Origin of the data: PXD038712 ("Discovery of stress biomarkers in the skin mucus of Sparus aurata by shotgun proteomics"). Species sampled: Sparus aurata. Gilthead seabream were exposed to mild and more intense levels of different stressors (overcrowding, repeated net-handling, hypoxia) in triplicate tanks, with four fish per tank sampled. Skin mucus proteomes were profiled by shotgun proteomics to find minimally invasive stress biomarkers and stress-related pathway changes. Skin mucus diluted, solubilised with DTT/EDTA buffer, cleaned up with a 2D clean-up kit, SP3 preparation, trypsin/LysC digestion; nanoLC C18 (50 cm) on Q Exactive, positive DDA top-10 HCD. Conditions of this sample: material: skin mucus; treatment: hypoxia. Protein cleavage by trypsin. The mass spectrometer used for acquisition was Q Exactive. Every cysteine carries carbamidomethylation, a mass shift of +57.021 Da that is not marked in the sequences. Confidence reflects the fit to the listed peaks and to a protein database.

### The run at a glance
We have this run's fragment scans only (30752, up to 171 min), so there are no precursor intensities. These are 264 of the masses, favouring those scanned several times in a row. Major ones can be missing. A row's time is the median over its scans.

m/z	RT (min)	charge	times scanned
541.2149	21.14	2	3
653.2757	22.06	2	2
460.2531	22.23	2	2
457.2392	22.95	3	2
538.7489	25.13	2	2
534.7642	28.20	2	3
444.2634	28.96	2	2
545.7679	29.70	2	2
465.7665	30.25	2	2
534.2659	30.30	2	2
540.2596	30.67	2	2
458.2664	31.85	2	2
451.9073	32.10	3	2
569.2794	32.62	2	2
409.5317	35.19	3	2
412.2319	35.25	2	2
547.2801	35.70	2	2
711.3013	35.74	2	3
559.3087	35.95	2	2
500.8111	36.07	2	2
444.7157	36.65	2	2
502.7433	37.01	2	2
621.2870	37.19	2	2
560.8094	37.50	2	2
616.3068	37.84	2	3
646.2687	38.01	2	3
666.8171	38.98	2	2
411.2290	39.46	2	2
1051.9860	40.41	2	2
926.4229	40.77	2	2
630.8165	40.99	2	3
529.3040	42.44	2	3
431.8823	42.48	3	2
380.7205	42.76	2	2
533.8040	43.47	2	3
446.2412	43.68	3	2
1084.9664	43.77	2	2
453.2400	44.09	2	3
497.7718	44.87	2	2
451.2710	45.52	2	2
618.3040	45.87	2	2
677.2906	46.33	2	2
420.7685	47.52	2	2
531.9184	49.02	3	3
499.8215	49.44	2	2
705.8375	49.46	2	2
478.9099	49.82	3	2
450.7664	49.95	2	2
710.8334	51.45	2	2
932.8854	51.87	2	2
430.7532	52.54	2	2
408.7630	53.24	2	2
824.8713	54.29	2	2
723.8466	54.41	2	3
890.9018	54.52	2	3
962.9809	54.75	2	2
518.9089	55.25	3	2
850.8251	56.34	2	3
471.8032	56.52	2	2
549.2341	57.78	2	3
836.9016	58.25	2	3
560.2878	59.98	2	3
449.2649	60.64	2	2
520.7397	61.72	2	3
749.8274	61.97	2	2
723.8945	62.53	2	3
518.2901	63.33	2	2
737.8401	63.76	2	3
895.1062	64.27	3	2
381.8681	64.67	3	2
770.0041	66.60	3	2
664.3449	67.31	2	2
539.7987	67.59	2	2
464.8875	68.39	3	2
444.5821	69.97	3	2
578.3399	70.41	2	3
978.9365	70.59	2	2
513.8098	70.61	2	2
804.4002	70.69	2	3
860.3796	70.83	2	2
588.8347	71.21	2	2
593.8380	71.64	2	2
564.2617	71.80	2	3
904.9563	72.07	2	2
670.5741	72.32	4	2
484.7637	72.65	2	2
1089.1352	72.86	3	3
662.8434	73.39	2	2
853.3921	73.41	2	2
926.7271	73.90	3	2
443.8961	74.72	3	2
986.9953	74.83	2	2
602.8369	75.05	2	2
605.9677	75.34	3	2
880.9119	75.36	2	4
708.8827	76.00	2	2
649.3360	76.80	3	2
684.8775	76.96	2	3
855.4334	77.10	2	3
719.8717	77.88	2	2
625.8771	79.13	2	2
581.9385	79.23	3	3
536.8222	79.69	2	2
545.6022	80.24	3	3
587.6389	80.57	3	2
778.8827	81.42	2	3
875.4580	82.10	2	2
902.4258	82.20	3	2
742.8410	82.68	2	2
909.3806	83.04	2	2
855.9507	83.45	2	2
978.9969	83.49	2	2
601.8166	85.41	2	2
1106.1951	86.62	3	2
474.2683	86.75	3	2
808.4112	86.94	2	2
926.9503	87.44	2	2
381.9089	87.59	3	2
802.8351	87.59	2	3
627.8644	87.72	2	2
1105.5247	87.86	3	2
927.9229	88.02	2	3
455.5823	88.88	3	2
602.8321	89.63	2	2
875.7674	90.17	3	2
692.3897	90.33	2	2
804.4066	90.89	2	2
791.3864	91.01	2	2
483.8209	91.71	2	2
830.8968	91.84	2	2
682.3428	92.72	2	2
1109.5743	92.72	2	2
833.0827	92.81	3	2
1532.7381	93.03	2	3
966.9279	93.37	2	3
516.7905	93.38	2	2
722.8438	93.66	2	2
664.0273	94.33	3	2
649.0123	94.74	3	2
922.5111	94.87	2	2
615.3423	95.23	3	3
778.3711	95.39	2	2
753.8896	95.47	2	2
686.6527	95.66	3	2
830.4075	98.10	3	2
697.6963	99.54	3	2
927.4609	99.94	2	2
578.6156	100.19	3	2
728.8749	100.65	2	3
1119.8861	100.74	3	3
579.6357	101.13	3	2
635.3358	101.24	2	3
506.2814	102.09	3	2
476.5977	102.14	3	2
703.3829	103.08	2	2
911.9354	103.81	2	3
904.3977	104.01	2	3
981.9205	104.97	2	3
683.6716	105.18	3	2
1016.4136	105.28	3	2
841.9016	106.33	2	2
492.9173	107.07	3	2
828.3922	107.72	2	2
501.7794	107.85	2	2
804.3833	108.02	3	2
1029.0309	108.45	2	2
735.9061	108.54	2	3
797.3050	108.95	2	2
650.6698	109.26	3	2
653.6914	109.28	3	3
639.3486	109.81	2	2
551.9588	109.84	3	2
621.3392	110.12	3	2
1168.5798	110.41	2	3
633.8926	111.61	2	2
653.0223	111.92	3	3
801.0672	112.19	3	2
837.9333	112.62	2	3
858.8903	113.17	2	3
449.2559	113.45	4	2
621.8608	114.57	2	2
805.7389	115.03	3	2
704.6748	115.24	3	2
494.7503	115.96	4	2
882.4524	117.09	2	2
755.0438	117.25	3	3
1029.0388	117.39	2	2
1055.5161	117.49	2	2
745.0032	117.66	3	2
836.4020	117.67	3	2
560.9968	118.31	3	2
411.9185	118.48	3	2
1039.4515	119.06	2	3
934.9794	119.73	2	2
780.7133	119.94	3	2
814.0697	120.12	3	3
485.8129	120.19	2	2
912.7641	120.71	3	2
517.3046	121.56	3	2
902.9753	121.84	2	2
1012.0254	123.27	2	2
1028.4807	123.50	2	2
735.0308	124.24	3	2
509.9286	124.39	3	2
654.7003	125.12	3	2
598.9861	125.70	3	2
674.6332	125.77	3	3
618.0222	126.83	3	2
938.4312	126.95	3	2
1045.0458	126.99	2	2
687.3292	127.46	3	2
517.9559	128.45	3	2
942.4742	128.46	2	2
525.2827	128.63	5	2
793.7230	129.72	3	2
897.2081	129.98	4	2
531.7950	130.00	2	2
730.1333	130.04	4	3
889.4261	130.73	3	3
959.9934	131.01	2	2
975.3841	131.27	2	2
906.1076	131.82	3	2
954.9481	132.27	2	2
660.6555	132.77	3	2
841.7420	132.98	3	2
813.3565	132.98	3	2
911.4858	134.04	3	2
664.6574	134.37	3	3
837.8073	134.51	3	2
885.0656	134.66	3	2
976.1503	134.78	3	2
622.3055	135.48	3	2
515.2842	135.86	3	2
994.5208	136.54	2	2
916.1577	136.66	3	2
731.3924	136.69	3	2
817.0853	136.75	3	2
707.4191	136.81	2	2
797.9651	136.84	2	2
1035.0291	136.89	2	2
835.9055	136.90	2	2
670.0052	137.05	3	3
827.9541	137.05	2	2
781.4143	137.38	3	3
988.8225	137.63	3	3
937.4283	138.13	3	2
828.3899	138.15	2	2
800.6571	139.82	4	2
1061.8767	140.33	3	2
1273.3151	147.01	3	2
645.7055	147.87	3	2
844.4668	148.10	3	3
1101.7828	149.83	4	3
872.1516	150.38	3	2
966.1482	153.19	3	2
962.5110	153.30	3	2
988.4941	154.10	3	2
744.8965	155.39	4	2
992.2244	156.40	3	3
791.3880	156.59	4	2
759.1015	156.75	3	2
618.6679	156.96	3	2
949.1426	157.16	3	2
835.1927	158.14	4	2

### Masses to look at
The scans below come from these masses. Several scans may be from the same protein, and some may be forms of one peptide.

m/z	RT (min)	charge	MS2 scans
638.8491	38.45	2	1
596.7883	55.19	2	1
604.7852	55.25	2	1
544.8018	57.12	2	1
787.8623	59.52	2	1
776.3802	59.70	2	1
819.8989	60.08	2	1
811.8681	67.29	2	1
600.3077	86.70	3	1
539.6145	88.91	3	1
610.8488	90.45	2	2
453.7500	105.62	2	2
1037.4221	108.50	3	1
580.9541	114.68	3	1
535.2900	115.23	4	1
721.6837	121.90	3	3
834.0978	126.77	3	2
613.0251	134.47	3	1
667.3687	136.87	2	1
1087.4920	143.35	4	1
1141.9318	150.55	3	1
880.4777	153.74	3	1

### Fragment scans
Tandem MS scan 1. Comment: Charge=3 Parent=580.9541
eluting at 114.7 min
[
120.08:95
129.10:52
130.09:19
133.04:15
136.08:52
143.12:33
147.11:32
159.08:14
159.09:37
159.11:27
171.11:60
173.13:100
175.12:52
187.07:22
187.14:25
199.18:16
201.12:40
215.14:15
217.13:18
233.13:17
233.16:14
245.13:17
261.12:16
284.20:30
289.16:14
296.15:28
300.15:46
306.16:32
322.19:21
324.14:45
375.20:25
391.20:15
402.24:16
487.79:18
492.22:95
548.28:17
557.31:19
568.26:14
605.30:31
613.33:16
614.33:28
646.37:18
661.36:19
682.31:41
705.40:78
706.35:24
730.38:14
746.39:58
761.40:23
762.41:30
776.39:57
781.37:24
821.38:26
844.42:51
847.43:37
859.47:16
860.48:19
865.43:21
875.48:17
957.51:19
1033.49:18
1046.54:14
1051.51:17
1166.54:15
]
Labelled peaks: 175.12 [y1 +R]; 306.16 [y2 +M]; 492.22 [y4 +GE]; 605.30 [y5 +I]; 706.35 [y6 +T]; 821.38 [y7 +D]; 548.28 [b4]; 661.36 [b5 +I]; 776.39 [b6 +D]; 847.43 [b7 +A]; 1033.49 [b9 +AD]; 300.15 [internal-IDA]; 136.08 [Y immonium]
Peptide candidates: {"YRDLIDAADTIGEMR via the M+2 peak": 0.99}

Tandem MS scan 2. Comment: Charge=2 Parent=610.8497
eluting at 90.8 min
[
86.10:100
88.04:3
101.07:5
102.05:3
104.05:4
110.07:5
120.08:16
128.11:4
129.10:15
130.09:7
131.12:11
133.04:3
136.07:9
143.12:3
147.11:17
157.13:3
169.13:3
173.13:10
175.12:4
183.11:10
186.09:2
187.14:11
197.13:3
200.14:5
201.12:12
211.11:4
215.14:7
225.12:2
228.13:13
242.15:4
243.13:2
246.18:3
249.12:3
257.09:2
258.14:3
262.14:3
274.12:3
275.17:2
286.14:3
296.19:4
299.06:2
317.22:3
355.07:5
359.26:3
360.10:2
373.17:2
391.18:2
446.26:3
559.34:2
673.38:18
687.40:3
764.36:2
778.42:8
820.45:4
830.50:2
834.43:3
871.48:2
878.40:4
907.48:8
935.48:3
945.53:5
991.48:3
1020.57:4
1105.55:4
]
Labelled peaks: 147.11 [y1 +K]; 275.17 [y2 +Q]; 673.38 [y6]; 820.45 [y7 +F]; 907.48 [y8 +S]; 1020.57 [y9 +L]; 201.12 [b2 +VT]; 129.10 [y1-H2O]; 130.09 [y1-NH3]; 258.14 [y2-NH3]; 183.11 [b2-H2O]; 296.19 [b3-H2O]; 173.13 [a2]; 187.14 [internal-TL-CO]; 197.13 [internal-TL-H2O]; 215.14 [internal-TL]; 242.15 [internal-LQ]; 286.14 [internal-PST]; 86.10 [L/I immonium]; 101.07 [Q immonium]; 120.08 [F immonium]
Peptide candidates: {"VTLSFPSTLQK": 0.99}

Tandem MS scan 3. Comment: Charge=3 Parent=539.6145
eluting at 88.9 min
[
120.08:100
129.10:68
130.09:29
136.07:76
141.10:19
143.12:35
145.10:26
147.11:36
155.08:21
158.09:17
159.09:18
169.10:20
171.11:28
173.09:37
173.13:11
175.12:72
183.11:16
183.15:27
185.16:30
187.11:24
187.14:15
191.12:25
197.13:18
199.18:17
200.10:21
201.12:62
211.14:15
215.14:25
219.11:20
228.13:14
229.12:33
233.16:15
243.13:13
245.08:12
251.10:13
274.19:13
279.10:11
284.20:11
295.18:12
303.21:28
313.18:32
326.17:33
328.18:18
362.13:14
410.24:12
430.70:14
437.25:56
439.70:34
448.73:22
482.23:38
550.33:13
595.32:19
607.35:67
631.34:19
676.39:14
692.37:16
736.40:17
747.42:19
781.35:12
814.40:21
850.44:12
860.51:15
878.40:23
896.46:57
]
Labelled peaks: 175.12 [y1 +R]; 274.19 [y2 +V]; 437.25 [y3 +Y]; 550.33 [y4 +I]; 607.35 [y5 +G]; 736.40 [y6 +E]; 850.44 [y7 +N]; 200.10 [b2 +QA]; 313.18 [b3 +I]; 410.24 [b4 +P]; 158.09 [y1-NH3]; 295.18 [b3-H2O]; 326.17 [internal-PLD]; 136.07 [Y immonium]
Peptide candidates: {"QAIPLDENEGIYVR": 0.99}

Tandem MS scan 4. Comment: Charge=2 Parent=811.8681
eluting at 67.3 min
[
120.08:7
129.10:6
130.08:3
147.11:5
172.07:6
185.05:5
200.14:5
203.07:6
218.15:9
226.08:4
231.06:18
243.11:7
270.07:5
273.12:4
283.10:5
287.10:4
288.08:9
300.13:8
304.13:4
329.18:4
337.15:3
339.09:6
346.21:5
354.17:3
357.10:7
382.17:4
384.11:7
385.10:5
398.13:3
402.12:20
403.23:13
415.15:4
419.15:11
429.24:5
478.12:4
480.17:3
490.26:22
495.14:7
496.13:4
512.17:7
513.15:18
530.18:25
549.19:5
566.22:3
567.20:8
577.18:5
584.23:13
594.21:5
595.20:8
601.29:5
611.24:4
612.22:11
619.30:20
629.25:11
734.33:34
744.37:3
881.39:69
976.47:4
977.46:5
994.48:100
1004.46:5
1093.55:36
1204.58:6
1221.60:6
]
Labelled peaks: 147.11 [y1 +K]; 218.15 [y2 +A]; 346.21 [y3 +Q]; 403.23 [y4 +G]; 490.26 [y5 +S]; 619.30 [y6 +E]; 734.33 [y7 +D]; 881.39 [y8 +F]; 994.48 [y9 +L]; 1093.55 [y10 +V]; 1221.60 [y11 +Q]; 231.06 [b2 +DD]; 288.08 [b3 +G]; 402.12 [b4 +N]; 530.18 [b5 +Q]; 629.25 [b6 +V]; 129.10 [y1-H2O]; 130.08 [y1-NH3]; 200.14 [y2-H2O]; 329.18 [y3-NH3]; 601.29 [y6-H2O]; 976.47 [y9-H2O]; 977.46 [y9-NH3]; 1204.58 [y11-NH3]; 270.07 [b3-H2O]; 384.11 [b4-H2O]; 385.10 [b4-NH3]; 512.17 [b5-H2O]; 513.15 [b5-NH3]; 611.24 [b6-H2O]; 612.22 [b6-NH3]; 203.07 [a2]; 172.07 [internal-GN]; 243.11 [internal-NQ]; 273.12 [internal-SGQ]; 287.10 [internal-DGN]; 300.13 [internal-GNQ]; 415.15 [internal-DGNQ]; 120.08 [F immonium]
Peptide candidates: {"DDGNQVLFDESGQAK": 0.99}

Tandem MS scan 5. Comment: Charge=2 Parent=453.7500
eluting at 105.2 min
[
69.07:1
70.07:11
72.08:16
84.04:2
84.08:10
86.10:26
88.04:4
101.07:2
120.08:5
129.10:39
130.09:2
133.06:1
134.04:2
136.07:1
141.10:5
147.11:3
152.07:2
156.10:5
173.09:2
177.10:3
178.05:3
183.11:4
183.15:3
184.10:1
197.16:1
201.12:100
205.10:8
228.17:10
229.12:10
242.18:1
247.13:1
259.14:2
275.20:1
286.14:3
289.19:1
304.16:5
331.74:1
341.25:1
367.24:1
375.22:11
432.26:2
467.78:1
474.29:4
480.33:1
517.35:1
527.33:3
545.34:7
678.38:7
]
Labelled peaks: 134.04 [y1 +D]; 247.13 [y2 +L]; 375.22 [y3 +K]; 474.29 [y4 +V]; 678.38 [y6 +GF]; 229.12 [b2 +DI]; 286.14 [b3 +G]; 88.04 [a1]; 201.12 [a2]; 177.10 [internal-GF-CO]; 205.10 [internal-GF]; 228.17 [internal-VK]; 242.18 [internal-KL]; 304.16 [internal-GFV]; 341.25 [internal-VKL]; 432.26 [internal-GFVK]; 72.08 [V immonium]; 84.08 [K-NH3 immonium]; 86.10 [L/I immonium]; 120.08 [F immonium]
Peptide candidates: {"DIGFVKLD": 0.99}

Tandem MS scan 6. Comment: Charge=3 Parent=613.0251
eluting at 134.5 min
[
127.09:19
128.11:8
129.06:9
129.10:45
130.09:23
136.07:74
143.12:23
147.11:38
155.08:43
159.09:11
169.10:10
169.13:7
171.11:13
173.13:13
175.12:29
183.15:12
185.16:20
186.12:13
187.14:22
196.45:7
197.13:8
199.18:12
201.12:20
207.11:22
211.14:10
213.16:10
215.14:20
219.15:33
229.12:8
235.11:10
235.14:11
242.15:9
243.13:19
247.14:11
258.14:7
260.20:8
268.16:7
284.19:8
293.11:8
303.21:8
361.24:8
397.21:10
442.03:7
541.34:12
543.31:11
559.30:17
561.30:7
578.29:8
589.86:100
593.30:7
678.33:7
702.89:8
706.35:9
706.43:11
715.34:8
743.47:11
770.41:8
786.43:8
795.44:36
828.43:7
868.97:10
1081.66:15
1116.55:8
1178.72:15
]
Labelled peaks: 175.12 [y1 +R]; 303.21 [y2 +K]; 743.47 [y6]; 1081.66 [y10]; 541.34 [y10++]; 1178.72 [y11 +P]; 589.86 [y11++]; 155.08 [b2 +GP]; 268.16 [b3 +L]; 397.21 [b4 +E]; 127.09 [a2]; 242.15 [internal-AAV]; 136.07 [Y immonium]
Peptide candidates: {"GPLEYVPPAAVEVVLKR": 0.99}

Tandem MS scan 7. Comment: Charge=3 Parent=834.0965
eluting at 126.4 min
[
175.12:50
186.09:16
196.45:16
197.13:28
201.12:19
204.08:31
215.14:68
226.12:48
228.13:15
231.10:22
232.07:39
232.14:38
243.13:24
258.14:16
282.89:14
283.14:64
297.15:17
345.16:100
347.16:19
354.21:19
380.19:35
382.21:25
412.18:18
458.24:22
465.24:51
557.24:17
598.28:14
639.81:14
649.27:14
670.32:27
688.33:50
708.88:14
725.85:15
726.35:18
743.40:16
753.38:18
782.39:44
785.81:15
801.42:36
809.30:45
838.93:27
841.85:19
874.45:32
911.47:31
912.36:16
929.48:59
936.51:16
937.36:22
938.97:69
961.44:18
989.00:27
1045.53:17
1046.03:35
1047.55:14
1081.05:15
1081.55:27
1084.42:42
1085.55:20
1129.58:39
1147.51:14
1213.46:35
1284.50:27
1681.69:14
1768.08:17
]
Labelled peaks: 175.12 [y1 +R]; 929.48 [y8]; 465.24 [y8++]; 639.81 [y11++ +PHD]; 725.85 [y13++ +AT]; 782.39 [y14++ +L]; 838.93 [y15++ +L]; 874.45 [y16++ +A]; 938.97 [y17++ +E]; 1045.53 [y19++ +NV]; 1081.05 [y20++ +A]; 1129.58 [y21++ +P]; 753.38 [y21+++]; 243.13 [b2 +EL]; 911.47 [y8-H2O]; 215.14 [a2]; 283.14 [internal-PAN]; 382.21 [internal-PANV]; 726.35 [y13++ iso1]; 1046.03 [y19++ iso1]; 1081.55 [y20++ iso1]
Peptide candidates: {"ELPANVEALLATPHDPLADRSDR": 0.99}

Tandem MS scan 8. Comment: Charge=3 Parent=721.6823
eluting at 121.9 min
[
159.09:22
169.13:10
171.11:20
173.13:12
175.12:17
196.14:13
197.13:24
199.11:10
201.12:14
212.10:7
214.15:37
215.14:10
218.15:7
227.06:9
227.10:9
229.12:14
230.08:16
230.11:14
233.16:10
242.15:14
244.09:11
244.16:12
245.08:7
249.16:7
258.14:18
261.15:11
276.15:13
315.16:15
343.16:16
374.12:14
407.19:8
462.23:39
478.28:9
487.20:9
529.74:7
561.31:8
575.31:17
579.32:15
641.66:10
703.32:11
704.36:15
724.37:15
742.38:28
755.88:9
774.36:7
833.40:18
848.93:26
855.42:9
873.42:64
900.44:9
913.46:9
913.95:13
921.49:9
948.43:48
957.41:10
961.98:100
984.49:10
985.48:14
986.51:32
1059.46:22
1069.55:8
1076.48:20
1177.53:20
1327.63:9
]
Labelled peaks: 276.15 [y2 +EK]; 462.23 [y3 +W]; 575.31 [y4 +L]; 704.36 [y5 +E]; 833.40 [y6 +E]; 948.43 [y7 +D]; 1076.48 [y8 +Q]; 1177.53 [y9 +T]; 171.11 [b2 +AV]; 478.28 [b5 +IGH]; 579.32 [b6 +T]; 742.38 [b7 +Y]; 873.42 [b8 +M]; 986.51 [b9 +L]; 258.14 [y2-H2O]; 1059.46 [y8-NH3]; 529.74 [y8-H2O++]; 561.31 [b6-H2O]; 724.37 [b7-H2O]; 855.42 [b8-H2O]; 1069.55 [b10-H2O]; 197.13 [internal-LT-H2O]; 212.10 [internal-TQ-H2O]; 215.14 [internal-LT]; 227.06 [internal-DE-H2O]; 230.11 [internal-TQ]; 244.09 [internal-QD]; 245.08 [internal-DE]; 374.12 [internal-DEE]; 487.20 [internal-DEEL]; 159.09 [W immonium]
Peptide candidates: {"AVIGHTYMLTQDEELWEK": 0.99}

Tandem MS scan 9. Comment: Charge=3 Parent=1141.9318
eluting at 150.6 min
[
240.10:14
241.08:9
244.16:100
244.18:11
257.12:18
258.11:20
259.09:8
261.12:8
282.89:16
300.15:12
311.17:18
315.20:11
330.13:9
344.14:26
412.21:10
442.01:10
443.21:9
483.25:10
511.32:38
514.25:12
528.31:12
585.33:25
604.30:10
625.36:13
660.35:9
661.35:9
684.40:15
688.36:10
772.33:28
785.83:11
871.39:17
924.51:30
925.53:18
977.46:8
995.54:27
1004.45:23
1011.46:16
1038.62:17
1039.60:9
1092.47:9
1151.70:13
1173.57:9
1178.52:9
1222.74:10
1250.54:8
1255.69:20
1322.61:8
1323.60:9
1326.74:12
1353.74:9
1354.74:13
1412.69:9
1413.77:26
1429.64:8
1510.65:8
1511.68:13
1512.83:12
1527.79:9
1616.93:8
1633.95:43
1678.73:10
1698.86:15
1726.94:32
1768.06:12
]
Labelled peaks: 244.16 [y2 +PK]; 528.31 [y5 +GQV]; 585.33 [y6 +G]; 684.40 [y7 +V]; 925.53 [y9 +QL]; 1038.62 [y10 +L]; 1151.70 [y11 +L]; 1222.74 [y12 +A]; 1633.95 [y16]; 1004.45 [b9]; 1616.93 [y16-NH3]; 311.17 [internal-PVN]; 412.21 [internal-PVNT]; 483.25 [internal-PVNTA]
Peptide candidates: {"ACPFDQTAISTDIEQLPVNTALLQLVGGQVPK": 0.90}

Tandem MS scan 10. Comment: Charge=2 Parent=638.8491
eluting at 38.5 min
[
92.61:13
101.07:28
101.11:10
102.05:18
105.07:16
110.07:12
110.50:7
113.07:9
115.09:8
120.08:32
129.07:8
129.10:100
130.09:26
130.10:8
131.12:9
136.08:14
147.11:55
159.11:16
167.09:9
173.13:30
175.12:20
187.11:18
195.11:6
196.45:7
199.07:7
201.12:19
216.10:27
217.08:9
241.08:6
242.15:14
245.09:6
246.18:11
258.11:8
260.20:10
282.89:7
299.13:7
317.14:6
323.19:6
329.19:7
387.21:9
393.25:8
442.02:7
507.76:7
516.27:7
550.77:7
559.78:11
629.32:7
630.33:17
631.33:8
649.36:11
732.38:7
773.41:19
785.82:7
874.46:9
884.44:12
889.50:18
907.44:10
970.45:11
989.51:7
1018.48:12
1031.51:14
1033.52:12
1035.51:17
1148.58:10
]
Labelled peaks: 147.11 [y1 +K]; 246.18 [y2 +V]; 393.25 [y3 +F]; 649.36 [y6 +GAQ]; 907.44 [y8 +EE]; 1035.51 [y9 +Q]; 1148.58 [y10 +L]; 884.44 [b8]; 1031.51 [b9 +F]; 129.10 [y1-H2O]; 130.09 [y1-NH3]; 1018.48 [y9-NH3]; 101.11 [a1]; 630.33 [precursor-NH3++]; 258.11 [internal-EGA]; 101.07 [Q immonium]; 102.05 [E immonium]; 120.08 [F immonium]
Peptide candidates: {"KLQEEGAQFVK": 0.99}

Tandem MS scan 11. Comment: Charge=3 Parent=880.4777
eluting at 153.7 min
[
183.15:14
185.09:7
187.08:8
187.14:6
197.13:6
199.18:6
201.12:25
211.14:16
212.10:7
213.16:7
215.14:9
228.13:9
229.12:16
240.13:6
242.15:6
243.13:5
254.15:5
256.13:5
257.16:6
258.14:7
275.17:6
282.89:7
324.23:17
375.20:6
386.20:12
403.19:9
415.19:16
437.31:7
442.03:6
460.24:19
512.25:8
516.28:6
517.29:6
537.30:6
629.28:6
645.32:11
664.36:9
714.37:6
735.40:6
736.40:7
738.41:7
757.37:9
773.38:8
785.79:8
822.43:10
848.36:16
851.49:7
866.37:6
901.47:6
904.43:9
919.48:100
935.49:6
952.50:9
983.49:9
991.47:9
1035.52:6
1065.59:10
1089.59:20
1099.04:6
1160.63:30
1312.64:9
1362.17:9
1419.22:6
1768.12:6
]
Labelled peaks: 275.17 [y2 +QK]; 517.29 [y4 +LE]; 664.36 [y5 +F]; 735.40 [y6 +A]; 822.43 [y7 +S]; 919.48 [y8 +P]; 460.24 [y8++]; 1089.59 [y10 +GI]; 1160.63 [y11 +A]; 229.12 [b2 +DL]; 415.19 [b3 +W]; 512.25 [b4 +P]; 738.41 [b6 +LL]; 851.49 [b7 +L]; 257.16 [y2-H2O]; 258.14 [y2-NH3]; 386.20 [y3-H2O]; 901.47 [y8-H2O]; 201.12 [a2]; 183.15 [internal-PL-CO]; 185.09 [internal-PS]; 211.14 [internal-PL]; 215.14 [internal-LE-CO]; 228.13 [internal-NI]; 242.15 [internal-IAG]; 243.13 [internal-LE]; 256.13 [internal-PSA]; 324.23 [internal-PLL]; 403.19 [internal-PSAF]; 437.31 [internal-PLLL]; 516.28 [internal-PSAFL]; 645.32 [internal-PSAFLE]
Peptide candidates: {"DLWPLLLSAQDNIAGIPSAFLEQK": 0.99}

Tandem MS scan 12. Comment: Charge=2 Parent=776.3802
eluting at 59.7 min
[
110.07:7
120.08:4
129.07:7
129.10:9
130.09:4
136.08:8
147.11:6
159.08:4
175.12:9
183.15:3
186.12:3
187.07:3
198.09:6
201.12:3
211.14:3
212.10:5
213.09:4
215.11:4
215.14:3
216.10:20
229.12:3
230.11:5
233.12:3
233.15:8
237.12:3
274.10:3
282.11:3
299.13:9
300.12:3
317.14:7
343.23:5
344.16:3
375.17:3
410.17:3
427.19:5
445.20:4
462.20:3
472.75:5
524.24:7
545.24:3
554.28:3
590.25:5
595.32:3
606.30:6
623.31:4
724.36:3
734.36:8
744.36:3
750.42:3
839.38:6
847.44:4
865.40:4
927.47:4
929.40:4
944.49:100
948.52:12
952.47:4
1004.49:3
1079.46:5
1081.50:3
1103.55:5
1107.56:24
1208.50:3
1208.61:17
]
Labelled peaks: 175.12 [y1 +R]; 606.30 [y5]; 734.36 [y6 +Q]; 847.44 [y7 +I]; 944.49 [y8 +P]; 472.75 [y8++]; 1107.56 [y9 +Y]; 554.28 [y9++]; 1208.61 [y10 +T]; 129.07 [b2 +GA]; 216.10 [b3 +S]; 344.16 [b4 +Q]; 445.20 [b5 +T]; 927.47 [y8-NH3]; 198.09 [b3-H2O]; 427.19 [b5-H2O]; 590.25 [b6-H2O]; 159.08 [internal-AS]; 183.15 [internal-PI-CO]; 211.14 [internal-PI]; 212.10 [internal-QT-H2O]; 230.11 [internal-QT]; 299.13 [internal-SQT-H2O]; 317.14 [internal-SQT]; 136.08 [Y immonium]
Peptide candidates: {"GASQTYPIQCSALR": 0.99}

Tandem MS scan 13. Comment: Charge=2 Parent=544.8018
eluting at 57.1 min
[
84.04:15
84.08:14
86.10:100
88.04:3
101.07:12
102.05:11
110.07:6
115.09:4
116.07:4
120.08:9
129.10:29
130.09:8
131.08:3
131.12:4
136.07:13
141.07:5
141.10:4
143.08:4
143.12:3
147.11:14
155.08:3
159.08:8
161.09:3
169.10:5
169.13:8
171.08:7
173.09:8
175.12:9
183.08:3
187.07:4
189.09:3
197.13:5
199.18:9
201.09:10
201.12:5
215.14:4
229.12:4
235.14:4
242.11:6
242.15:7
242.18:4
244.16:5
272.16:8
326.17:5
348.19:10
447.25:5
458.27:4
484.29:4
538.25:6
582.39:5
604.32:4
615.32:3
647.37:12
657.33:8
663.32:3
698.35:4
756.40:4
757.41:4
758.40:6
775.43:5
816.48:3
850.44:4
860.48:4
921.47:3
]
Labelled peaks: 147.11 [y1 +K]; 348.19 [y4 +GGS]; 447.25 [y5 +V]; 647.37 [y7 +SL]; 775.43 [y8 +Q]; 201.09 [b2 +EA]; 129.10 [y1-H2O]; 130.09 [y1-NH3]; 272.16 [y6-NH3++]; 758.40 [y8-NH3]; 183.08 [b2-H2O]; 102.05 [a1]; 173.09 [a2]; 201.12 [internal-SL]; 242.15 [internal-LQ]; 84.04 [E-H2O immonium]; 84.08 [K-NH3 immonium]; 86.10 [L/I immonium]; 101.07 [Q immonium]
Peptide candidates: {"EALQSLVGGSK": 0.99}

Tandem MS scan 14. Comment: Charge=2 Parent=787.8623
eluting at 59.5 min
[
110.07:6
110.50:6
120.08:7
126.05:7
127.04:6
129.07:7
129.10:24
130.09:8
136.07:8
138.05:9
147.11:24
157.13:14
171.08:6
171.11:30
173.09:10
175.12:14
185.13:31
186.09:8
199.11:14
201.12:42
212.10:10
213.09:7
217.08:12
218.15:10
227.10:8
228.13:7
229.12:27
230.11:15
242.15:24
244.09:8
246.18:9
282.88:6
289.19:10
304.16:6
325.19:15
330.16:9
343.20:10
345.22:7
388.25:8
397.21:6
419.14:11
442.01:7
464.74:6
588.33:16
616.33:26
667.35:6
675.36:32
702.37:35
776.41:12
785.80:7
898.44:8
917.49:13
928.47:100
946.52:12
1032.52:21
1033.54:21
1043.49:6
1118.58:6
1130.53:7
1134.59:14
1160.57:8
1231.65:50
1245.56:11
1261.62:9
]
Labelled peaks: 175.12 [y1 +R]; 304.16 [y2 +E]; 702.37 [y6]; 928.47 [y8 +PE]; 464.74 [y8++]; 1043.49 [y9 +D]; 1130.53 [y10 +S]; 1245.56 [y11 +D]; 229.12 [b2 +DL]; 330.16 [b3 +T]; 201.12 [a2]; 419.14 [internal-TDSD]
Peptide candidates: {"DLTDSDPEPSTIER": 0.99}
Further peaks fit a co-eluting peptide: IGATPTSGLTSDQVVK, charge 2, m/z 787.43; its peaks: 147.11 [y1]; 171.11 [b2]; 242.15 [b3]; 246.18 [y2]; 343.20 [b4]; 588.33 [y5]; 675.36 [y6]; 776.41 [y7]; 946.52 [y9]; 1033.54 [y10]; 1134.59 [y11]; 1231.65 [y12]

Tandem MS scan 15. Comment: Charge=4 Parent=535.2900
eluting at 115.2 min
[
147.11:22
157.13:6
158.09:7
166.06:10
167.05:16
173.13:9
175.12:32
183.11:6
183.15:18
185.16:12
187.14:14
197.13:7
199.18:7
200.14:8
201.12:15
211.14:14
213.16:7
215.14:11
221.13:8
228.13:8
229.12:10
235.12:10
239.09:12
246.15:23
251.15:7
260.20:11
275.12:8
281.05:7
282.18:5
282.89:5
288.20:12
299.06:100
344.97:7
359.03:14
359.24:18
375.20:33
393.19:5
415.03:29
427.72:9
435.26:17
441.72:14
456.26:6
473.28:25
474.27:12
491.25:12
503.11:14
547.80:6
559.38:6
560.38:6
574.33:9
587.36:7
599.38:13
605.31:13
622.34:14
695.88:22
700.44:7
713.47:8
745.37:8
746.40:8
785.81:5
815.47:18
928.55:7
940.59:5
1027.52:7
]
Labelled peaks: 175.12 [y1 +R]; 246.15 [y2 +A]; 359.24 [y3 +I]; 473.28 [y4 +N]; 574.33 [y5 +T]; 211.14 [b2 +IP]; 745.37 [b6]; 547.80 [b9++ +IHV]; 158.09 [y1-NH3]; 456.26 [y4-NH3]; 1027.52 [y9-NH3]; 183.15 [a2]
Peptide candidates: {"IPPHHYIHVLDQNTNIAR": 0.90}

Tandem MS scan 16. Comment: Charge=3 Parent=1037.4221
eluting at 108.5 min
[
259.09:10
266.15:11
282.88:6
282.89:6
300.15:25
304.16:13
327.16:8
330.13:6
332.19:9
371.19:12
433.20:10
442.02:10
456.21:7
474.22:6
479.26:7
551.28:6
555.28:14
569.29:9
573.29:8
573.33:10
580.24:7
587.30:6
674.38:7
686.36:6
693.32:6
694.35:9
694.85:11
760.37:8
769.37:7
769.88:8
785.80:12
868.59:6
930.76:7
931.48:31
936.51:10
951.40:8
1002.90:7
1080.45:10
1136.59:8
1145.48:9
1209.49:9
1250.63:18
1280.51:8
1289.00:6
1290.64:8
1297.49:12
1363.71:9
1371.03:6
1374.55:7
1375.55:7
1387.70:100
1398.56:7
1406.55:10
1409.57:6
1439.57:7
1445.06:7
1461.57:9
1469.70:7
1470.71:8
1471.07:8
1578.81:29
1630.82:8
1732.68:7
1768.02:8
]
Labelled peaks: 304.16 [y2 +ER]; 433.20 [y3 +E]; 580.24 [y4 +M(ox)]; 693.32 [y5 +L]; 951.40 [y7 +EE]; 1080.45 [y8 +E]; 1209.49 [y9 +E]; 1280.51 [y10 +A]; 1409.57 [y11 +E]; 1002.90 [y16++]; 300.15 [b3 +AVE]; 371.19 [b4 +A]; 1732.68 [y14-CH4SO]; 1461.57 [y24-H2O++]
Peptide candidates: {"AVEAFNDTEEHAEEEEAEEEELM(ox)EER": 0.90}
Further peaks fit a co-eluting peptide: AAAPSVSQINAEYVTQLANK, charge 2, m/z 1038.05; its peaks: 332.19 [y3]; 573.33 [y5]; 674.38 [y6]; 936.51 [y8]; 1136.59 [y10]; 1250.63 [y11]; 1363.71 [y12]; 1578.81 [y14]

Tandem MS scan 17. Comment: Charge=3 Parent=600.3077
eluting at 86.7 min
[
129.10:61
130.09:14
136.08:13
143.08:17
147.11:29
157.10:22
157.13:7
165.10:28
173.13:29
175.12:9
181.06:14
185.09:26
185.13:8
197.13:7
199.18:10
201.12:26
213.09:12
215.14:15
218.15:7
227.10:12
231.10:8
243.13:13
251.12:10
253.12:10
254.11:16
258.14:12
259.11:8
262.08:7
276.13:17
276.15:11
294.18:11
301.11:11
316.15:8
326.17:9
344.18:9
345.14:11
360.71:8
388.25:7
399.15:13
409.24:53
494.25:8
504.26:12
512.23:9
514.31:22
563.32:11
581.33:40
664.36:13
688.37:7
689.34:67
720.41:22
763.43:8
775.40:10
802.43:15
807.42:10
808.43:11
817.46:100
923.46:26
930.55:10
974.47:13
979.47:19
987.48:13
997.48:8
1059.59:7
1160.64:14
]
Labelled peaks: 147.11 [y1 +K]; 276.15 [y2 +E]; 504.26 [y4 +DI]; 689.34 [y6 +GQ]; 802.43 [y7 +L]; 974.47 [y9 +GD]; 997.48 [b9]; 129.10 [y1-H2O]; 130.09 [y1-NH3]; 258.14 [y2-H2O]; 581.33 [b5-H2O]; 807.42 [b7-H2O]; 979.47 [b9-H2O]; 301.11 [internal-GQD]; 399.15 [internal-PEGD]; 512.23 [internal-PEGDL]
Peptide candidates: {"EDLKLPEGDLGQDIEK": 0.90}

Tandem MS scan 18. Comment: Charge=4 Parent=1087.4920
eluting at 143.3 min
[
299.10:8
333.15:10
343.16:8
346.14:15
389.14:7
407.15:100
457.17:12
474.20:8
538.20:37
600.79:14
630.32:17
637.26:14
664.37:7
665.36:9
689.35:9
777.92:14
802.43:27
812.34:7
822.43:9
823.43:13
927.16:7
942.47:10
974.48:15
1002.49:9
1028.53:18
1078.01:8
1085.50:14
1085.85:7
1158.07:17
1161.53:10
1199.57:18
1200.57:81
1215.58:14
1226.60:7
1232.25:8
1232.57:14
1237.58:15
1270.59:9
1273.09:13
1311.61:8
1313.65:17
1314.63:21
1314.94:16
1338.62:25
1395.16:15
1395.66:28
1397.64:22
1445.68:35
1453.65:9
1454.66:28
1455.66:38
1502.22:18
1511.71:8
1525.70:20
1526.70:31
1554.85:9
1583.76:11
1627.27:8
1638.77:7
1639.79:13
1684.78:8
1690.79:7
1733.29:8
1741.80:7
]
Relative to scan 17, this peptide measures about 2548.04 Da heavier. Recurring here: that scan's y6, y7 and y9.
Labelled peaks: 689.35 [y6]; 802.43 [y7 +L]; 974.48 [y9 +GD]; 1200.57 [y11 +PE]; 600.79 [y11++]; 1313.65 [y12 +L]; 1554.85 [y14 +LK]; 777.92 [y14++]; 1028.53 [y18++]; 1158.07 [y21++ +SGD]; 1215.58 [y22++ +D]; 1273.09 [y23++ +D]; 1338.62 [y24++ +M]; 1395.16 [y25++ +L]; 1445.68 [y26++ +T]; 1502.22 [y27++ +L]; 1583.76 [y28++ +Y]; 1627.27 [y29++ +S]; 1684.78 [y30++ +D]; 1741.80 [y31++ +N]; 1161.53 [y31+++]; 1237.58 [y33+++ +DI]; 1270.59 [y34+++ +V]; 407.15 [b3 +DYQ]; 538.20 [b4 +M]; 637.26 [b5 +V]; 1085.50 [y10-H2O]; 1733.29 [y31-NH3++]; 389.14 [b3-H2O]; 343.16 [internal-DIN]; 346.14 [internal-MVD]; 474.20 [internal-QMVD]; 1395.66 [y25++ iso1]
Peptide candidates: {"DYQMVDINDSYLTLMDDSGDTREDLKLPEGDLGQDIEK": 0.90}

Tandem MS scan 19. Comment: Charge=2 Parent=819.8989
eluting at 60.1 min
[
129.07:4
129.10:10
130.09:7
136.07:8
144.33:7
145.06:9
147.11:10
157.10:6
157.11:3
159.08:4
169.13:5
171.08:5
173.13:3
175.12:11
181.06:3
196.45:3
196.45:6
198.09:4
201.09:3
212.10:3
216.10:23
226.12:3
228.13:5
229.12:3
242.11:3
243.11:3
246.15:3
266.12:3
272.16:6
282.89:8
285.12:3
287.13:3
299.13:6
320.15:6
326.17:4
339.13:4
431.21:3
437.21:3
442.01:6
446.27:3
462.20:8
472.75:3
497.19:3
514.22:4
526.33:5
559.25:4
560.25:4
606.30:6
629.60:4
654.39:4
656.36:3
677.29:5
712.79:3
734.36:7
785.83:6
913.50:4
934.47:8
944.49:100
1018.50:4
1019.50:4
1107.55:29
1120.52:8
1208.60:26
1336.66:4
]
Relative to scan 12, the neutral mass is about 87.04 Da heavier. Shared peaks include that scan's y1, y5, y6, y8, y8++, y9 and y10. Moved by the same mass: that scan's b2 to 216.10 (b3 here).
Labelled peaks: 175.12 [y1 +R]; 446.27 [y4 +SAL]; 606.30 [y5 +C]; 734.36 [y6 +Q]; 944.49 [y8 +PI]; 472.75 [y8++]; 1107.55 [y9 +Y]; 1208.60 [y10 +T]; 1336.66 [y11 +Q]; 145.06 [b2 +SG]; 216.10 [b3 +A]; 157.11 [y1-H2O]; 198.09 [b3-H2O]; 285.12 [b4-H2O]; 514.22 [b6-H2O]; 677.29 [b7-H2O]; 129.07 [internal-GA]; 159.08 [internal-AS]; 272.16 [internal-SAL]; 287.13 [internal-ASQ]; 136.07 [Y immonium]
Peptide candidates: {"SGASQTYPIQCSALR": 0.99}

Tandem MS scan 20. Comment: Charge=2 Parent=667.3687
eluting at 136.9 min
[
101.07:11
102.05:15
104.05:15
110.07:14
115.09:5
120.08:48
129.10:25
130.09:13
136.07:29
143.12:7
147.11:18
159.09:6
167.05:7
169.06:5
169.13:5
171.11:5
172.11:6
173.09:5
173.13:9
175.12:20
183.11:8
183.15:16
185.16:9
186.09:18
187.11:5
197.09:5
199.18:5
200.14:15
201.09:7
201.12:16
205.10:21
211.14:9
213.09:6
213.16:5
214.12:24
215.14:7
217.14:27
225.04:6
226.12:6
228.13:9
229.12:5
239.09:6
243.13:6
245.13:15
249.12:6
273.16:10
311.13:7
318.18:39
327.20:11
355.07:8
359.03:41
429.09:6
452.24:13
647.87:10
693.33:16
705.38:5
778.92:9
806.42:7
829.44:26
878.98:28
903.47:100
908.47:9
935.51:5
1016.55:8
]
Labelled peaks: 175.12 [y1 +R]; 693.33 [y6]; 806.42 [y7 +L]; 903.47 [y8 +P]; 452.24 [y8++]; 1016.55 [y9 +L]; 205.10 [b2 +FG]; 318.18 [b3 +L]; 104.05 [M immonium]; 120.08 [F immonium]
Peptide candidates: {"FGLLPLSMSNVR": 0.99}

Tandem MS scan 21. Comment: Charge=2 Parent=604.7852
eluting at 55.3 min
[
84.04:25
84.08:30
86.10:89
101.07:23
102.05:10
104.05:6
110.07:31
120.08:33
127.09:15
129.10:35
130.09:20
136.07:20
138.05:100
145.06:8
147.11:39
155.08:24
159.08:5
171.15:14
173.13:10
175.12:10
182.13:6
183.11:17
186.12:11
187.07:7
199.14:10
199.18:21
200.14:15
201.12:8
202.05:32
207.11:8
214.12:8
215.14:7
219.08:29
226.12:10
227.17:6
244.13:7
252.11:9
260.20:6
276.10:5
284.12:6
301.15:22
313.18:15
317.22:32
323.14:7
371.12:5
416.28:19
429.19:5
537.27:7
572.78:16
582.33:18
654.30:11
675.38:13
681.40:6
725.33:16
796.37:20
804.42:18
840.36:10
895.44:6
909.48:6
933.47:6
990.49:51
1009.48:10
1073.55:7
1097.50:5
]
Labelled peaks: 147.11 [y1 +K]; 260.20 [y2 +I]; 317.22 [y3 +G]; 416.28 [y4 +V]; 675.38 [y6 +CV]; 804.42 [y7 +E]; 933.47 [y8 +E]; 990.49 [y9 +G]; 219.08 [b2 +AM(ox)]; 276.10 [b3 +G]; 129.10 [y1-H2O]; 130.09 [y1-NH3]; 155.08 [b2-CH4SO]; 572.78 [precursor-CH4SO++]; 84.04 [E-H2O immonium]; 84.08 [K-NH3 immonium]; 86.10 [L/I immonium]; 102.05 [E immonium]; 104.05 [M immonium]
Peptide candidates: {"AM(ox)GEECVVGIK": 0.99}

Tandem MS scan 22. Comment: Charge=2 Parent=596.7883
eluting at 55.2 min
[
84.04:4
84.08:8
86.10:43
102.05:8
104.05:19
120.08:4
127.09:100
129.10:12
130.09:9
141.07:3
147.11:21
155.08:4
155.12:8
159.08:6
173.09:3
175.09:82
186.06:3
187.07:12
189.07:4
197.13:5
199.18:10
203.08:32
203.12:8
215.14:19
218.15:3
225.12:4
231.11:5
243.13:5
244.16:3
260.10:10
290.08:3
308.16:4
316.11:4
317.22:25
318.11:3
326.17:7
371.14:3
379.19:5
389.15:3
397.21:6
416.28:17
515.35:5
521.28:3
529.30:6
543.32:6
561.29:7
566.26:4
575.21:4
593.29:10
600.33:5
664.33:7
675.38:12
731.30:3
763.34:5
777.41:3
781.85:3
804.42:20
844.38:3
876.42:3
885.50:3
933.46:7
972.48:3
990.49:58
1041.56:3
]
Against scan 21, the neutral mass is about 15.99 Da lighter. The peaks in common include scan 21's y1, y3, y4, y6, y7, y8 and y9. Moved by the same mass: scan 21's b2 to 203.08, b3 to 260.10.
Labelled peaks: 147.11 [y1 +K]; 317.22 [y3 +GI]; 416.28 [y4 +V]; 515.35 [y5 +V]; 675.38 [y6 +C]; 804.42 [y7 +E]; 933.46 [y8 +E]; 990.49 [y9 +G]; 203.08 [b2 +AM]; 260.10 [b3 +G]; 389.15 [b4 +E]; 129.10 [y1-H2O]; 130.09 [y1-NH3]; 972.48 [y9-H2O]; 371.14 [b4-H2O]; 175.09 [a2]; 159.08 [internal-GE-CO]; 187.07 [internal-GE]; 189.07 [internal-MG]; 290.08 [internal-EC]; 316.11 [internal-GEE]; 318.11 [internal-MGE]; 84.04 [E-H2O immonium]; 84.08 [K-NH3 immonium]; 86.10 [L/I immonium]; 102.05 [E immonium]; 104.05 [M immonium]
Peptide candidates: {"AMGEECVVGIK": 0.99}

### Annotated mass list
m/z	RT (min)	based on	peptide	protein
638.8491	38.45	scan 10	KLQEEGAQFVK	PODN
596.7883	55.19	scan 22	AMGEECVVGIK	eif5a2
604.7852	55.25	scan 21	AM(ox)GEECVVGIK	eif5a2
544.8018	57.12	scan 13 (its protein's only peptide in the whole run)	EALQSLVGGSK	TBRG4 (rests on one peptide)
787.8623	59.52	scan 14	DLTDSDPEPSTIER	GLYR1
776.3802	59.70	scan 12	GASQTYPIQCSALR	eif5a2
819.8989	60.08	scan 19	SGASQTYPIQCSALR	eif5a2
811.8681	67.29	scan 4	DDGNQVLFDESGQAK	MVP
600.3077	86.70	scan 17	EDLKLPEGDLGQDIEK	eif5a2
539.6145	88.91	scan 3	QAIPLDENEGIYVR	MVP
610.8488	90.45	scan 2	VTLSFPSTLQK	NPEPPS
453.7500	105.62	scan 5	DIGFVKLD	rps29
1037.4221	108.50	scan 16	AVEAFNDTEEHAEEEEAEEEELM(ox)EER	MVP
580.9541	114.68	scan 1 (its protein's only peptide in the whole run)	YRDLIDAADTIGEMR via the M+2 peak	COG1 (rests on one peptide)
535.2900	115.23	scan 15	IPPHHYIHVLDQNTNIAR	MVP
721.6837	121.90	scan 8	AVIGHTYMLTQDEELWEK	MVP
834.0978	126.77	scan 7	ELPANVEALLATPHDPLADRSDR	MVP
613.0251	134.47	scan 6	GPLEYVPPAAVEVVLKR	MVP
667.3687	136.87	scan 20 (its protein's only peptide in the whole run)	FGLLPLSMSNVR	COG1 (rests on one peptide)
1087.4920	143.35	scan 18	DYQMVDINDSYLTLMDDSGDTREDLKLPEGDLGQDIEK	eif5a2
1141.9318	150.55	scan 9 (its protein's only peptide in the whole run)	ACPFDQTAISTDIEQLPVNTALLQLVGGQVPK	RC3H1 (rests on one peptide)
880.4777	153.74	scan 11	DLWPLLLSAQDNIAGIPSAFLEQK	srrm1

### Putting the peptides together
- Scans 1 and 20: 2 peptides of Conserved oligomeric Golgi complex subunit 1 (COG1, A0A671UI04). These scans cover residues 55-69 and 921-932 of its 993 residues.
- Scans 3, 4, 6, 7, 8, 15 and 16: 7 peptides of Major vault protein (MVP, A0A671WGR6). These scans cover residues 23-40, 81-95, 349-374, 395-425 and 434-474 of its 882 residues.
- Scans 12, 17, 18, 19, 21 and 22: 5 peptides of Eukaryotic translation initiation factor 5A (eif5a2, A0A671YTM4). These scans cover residues 13-27, 89-126 and 141-151 of its 154 residues.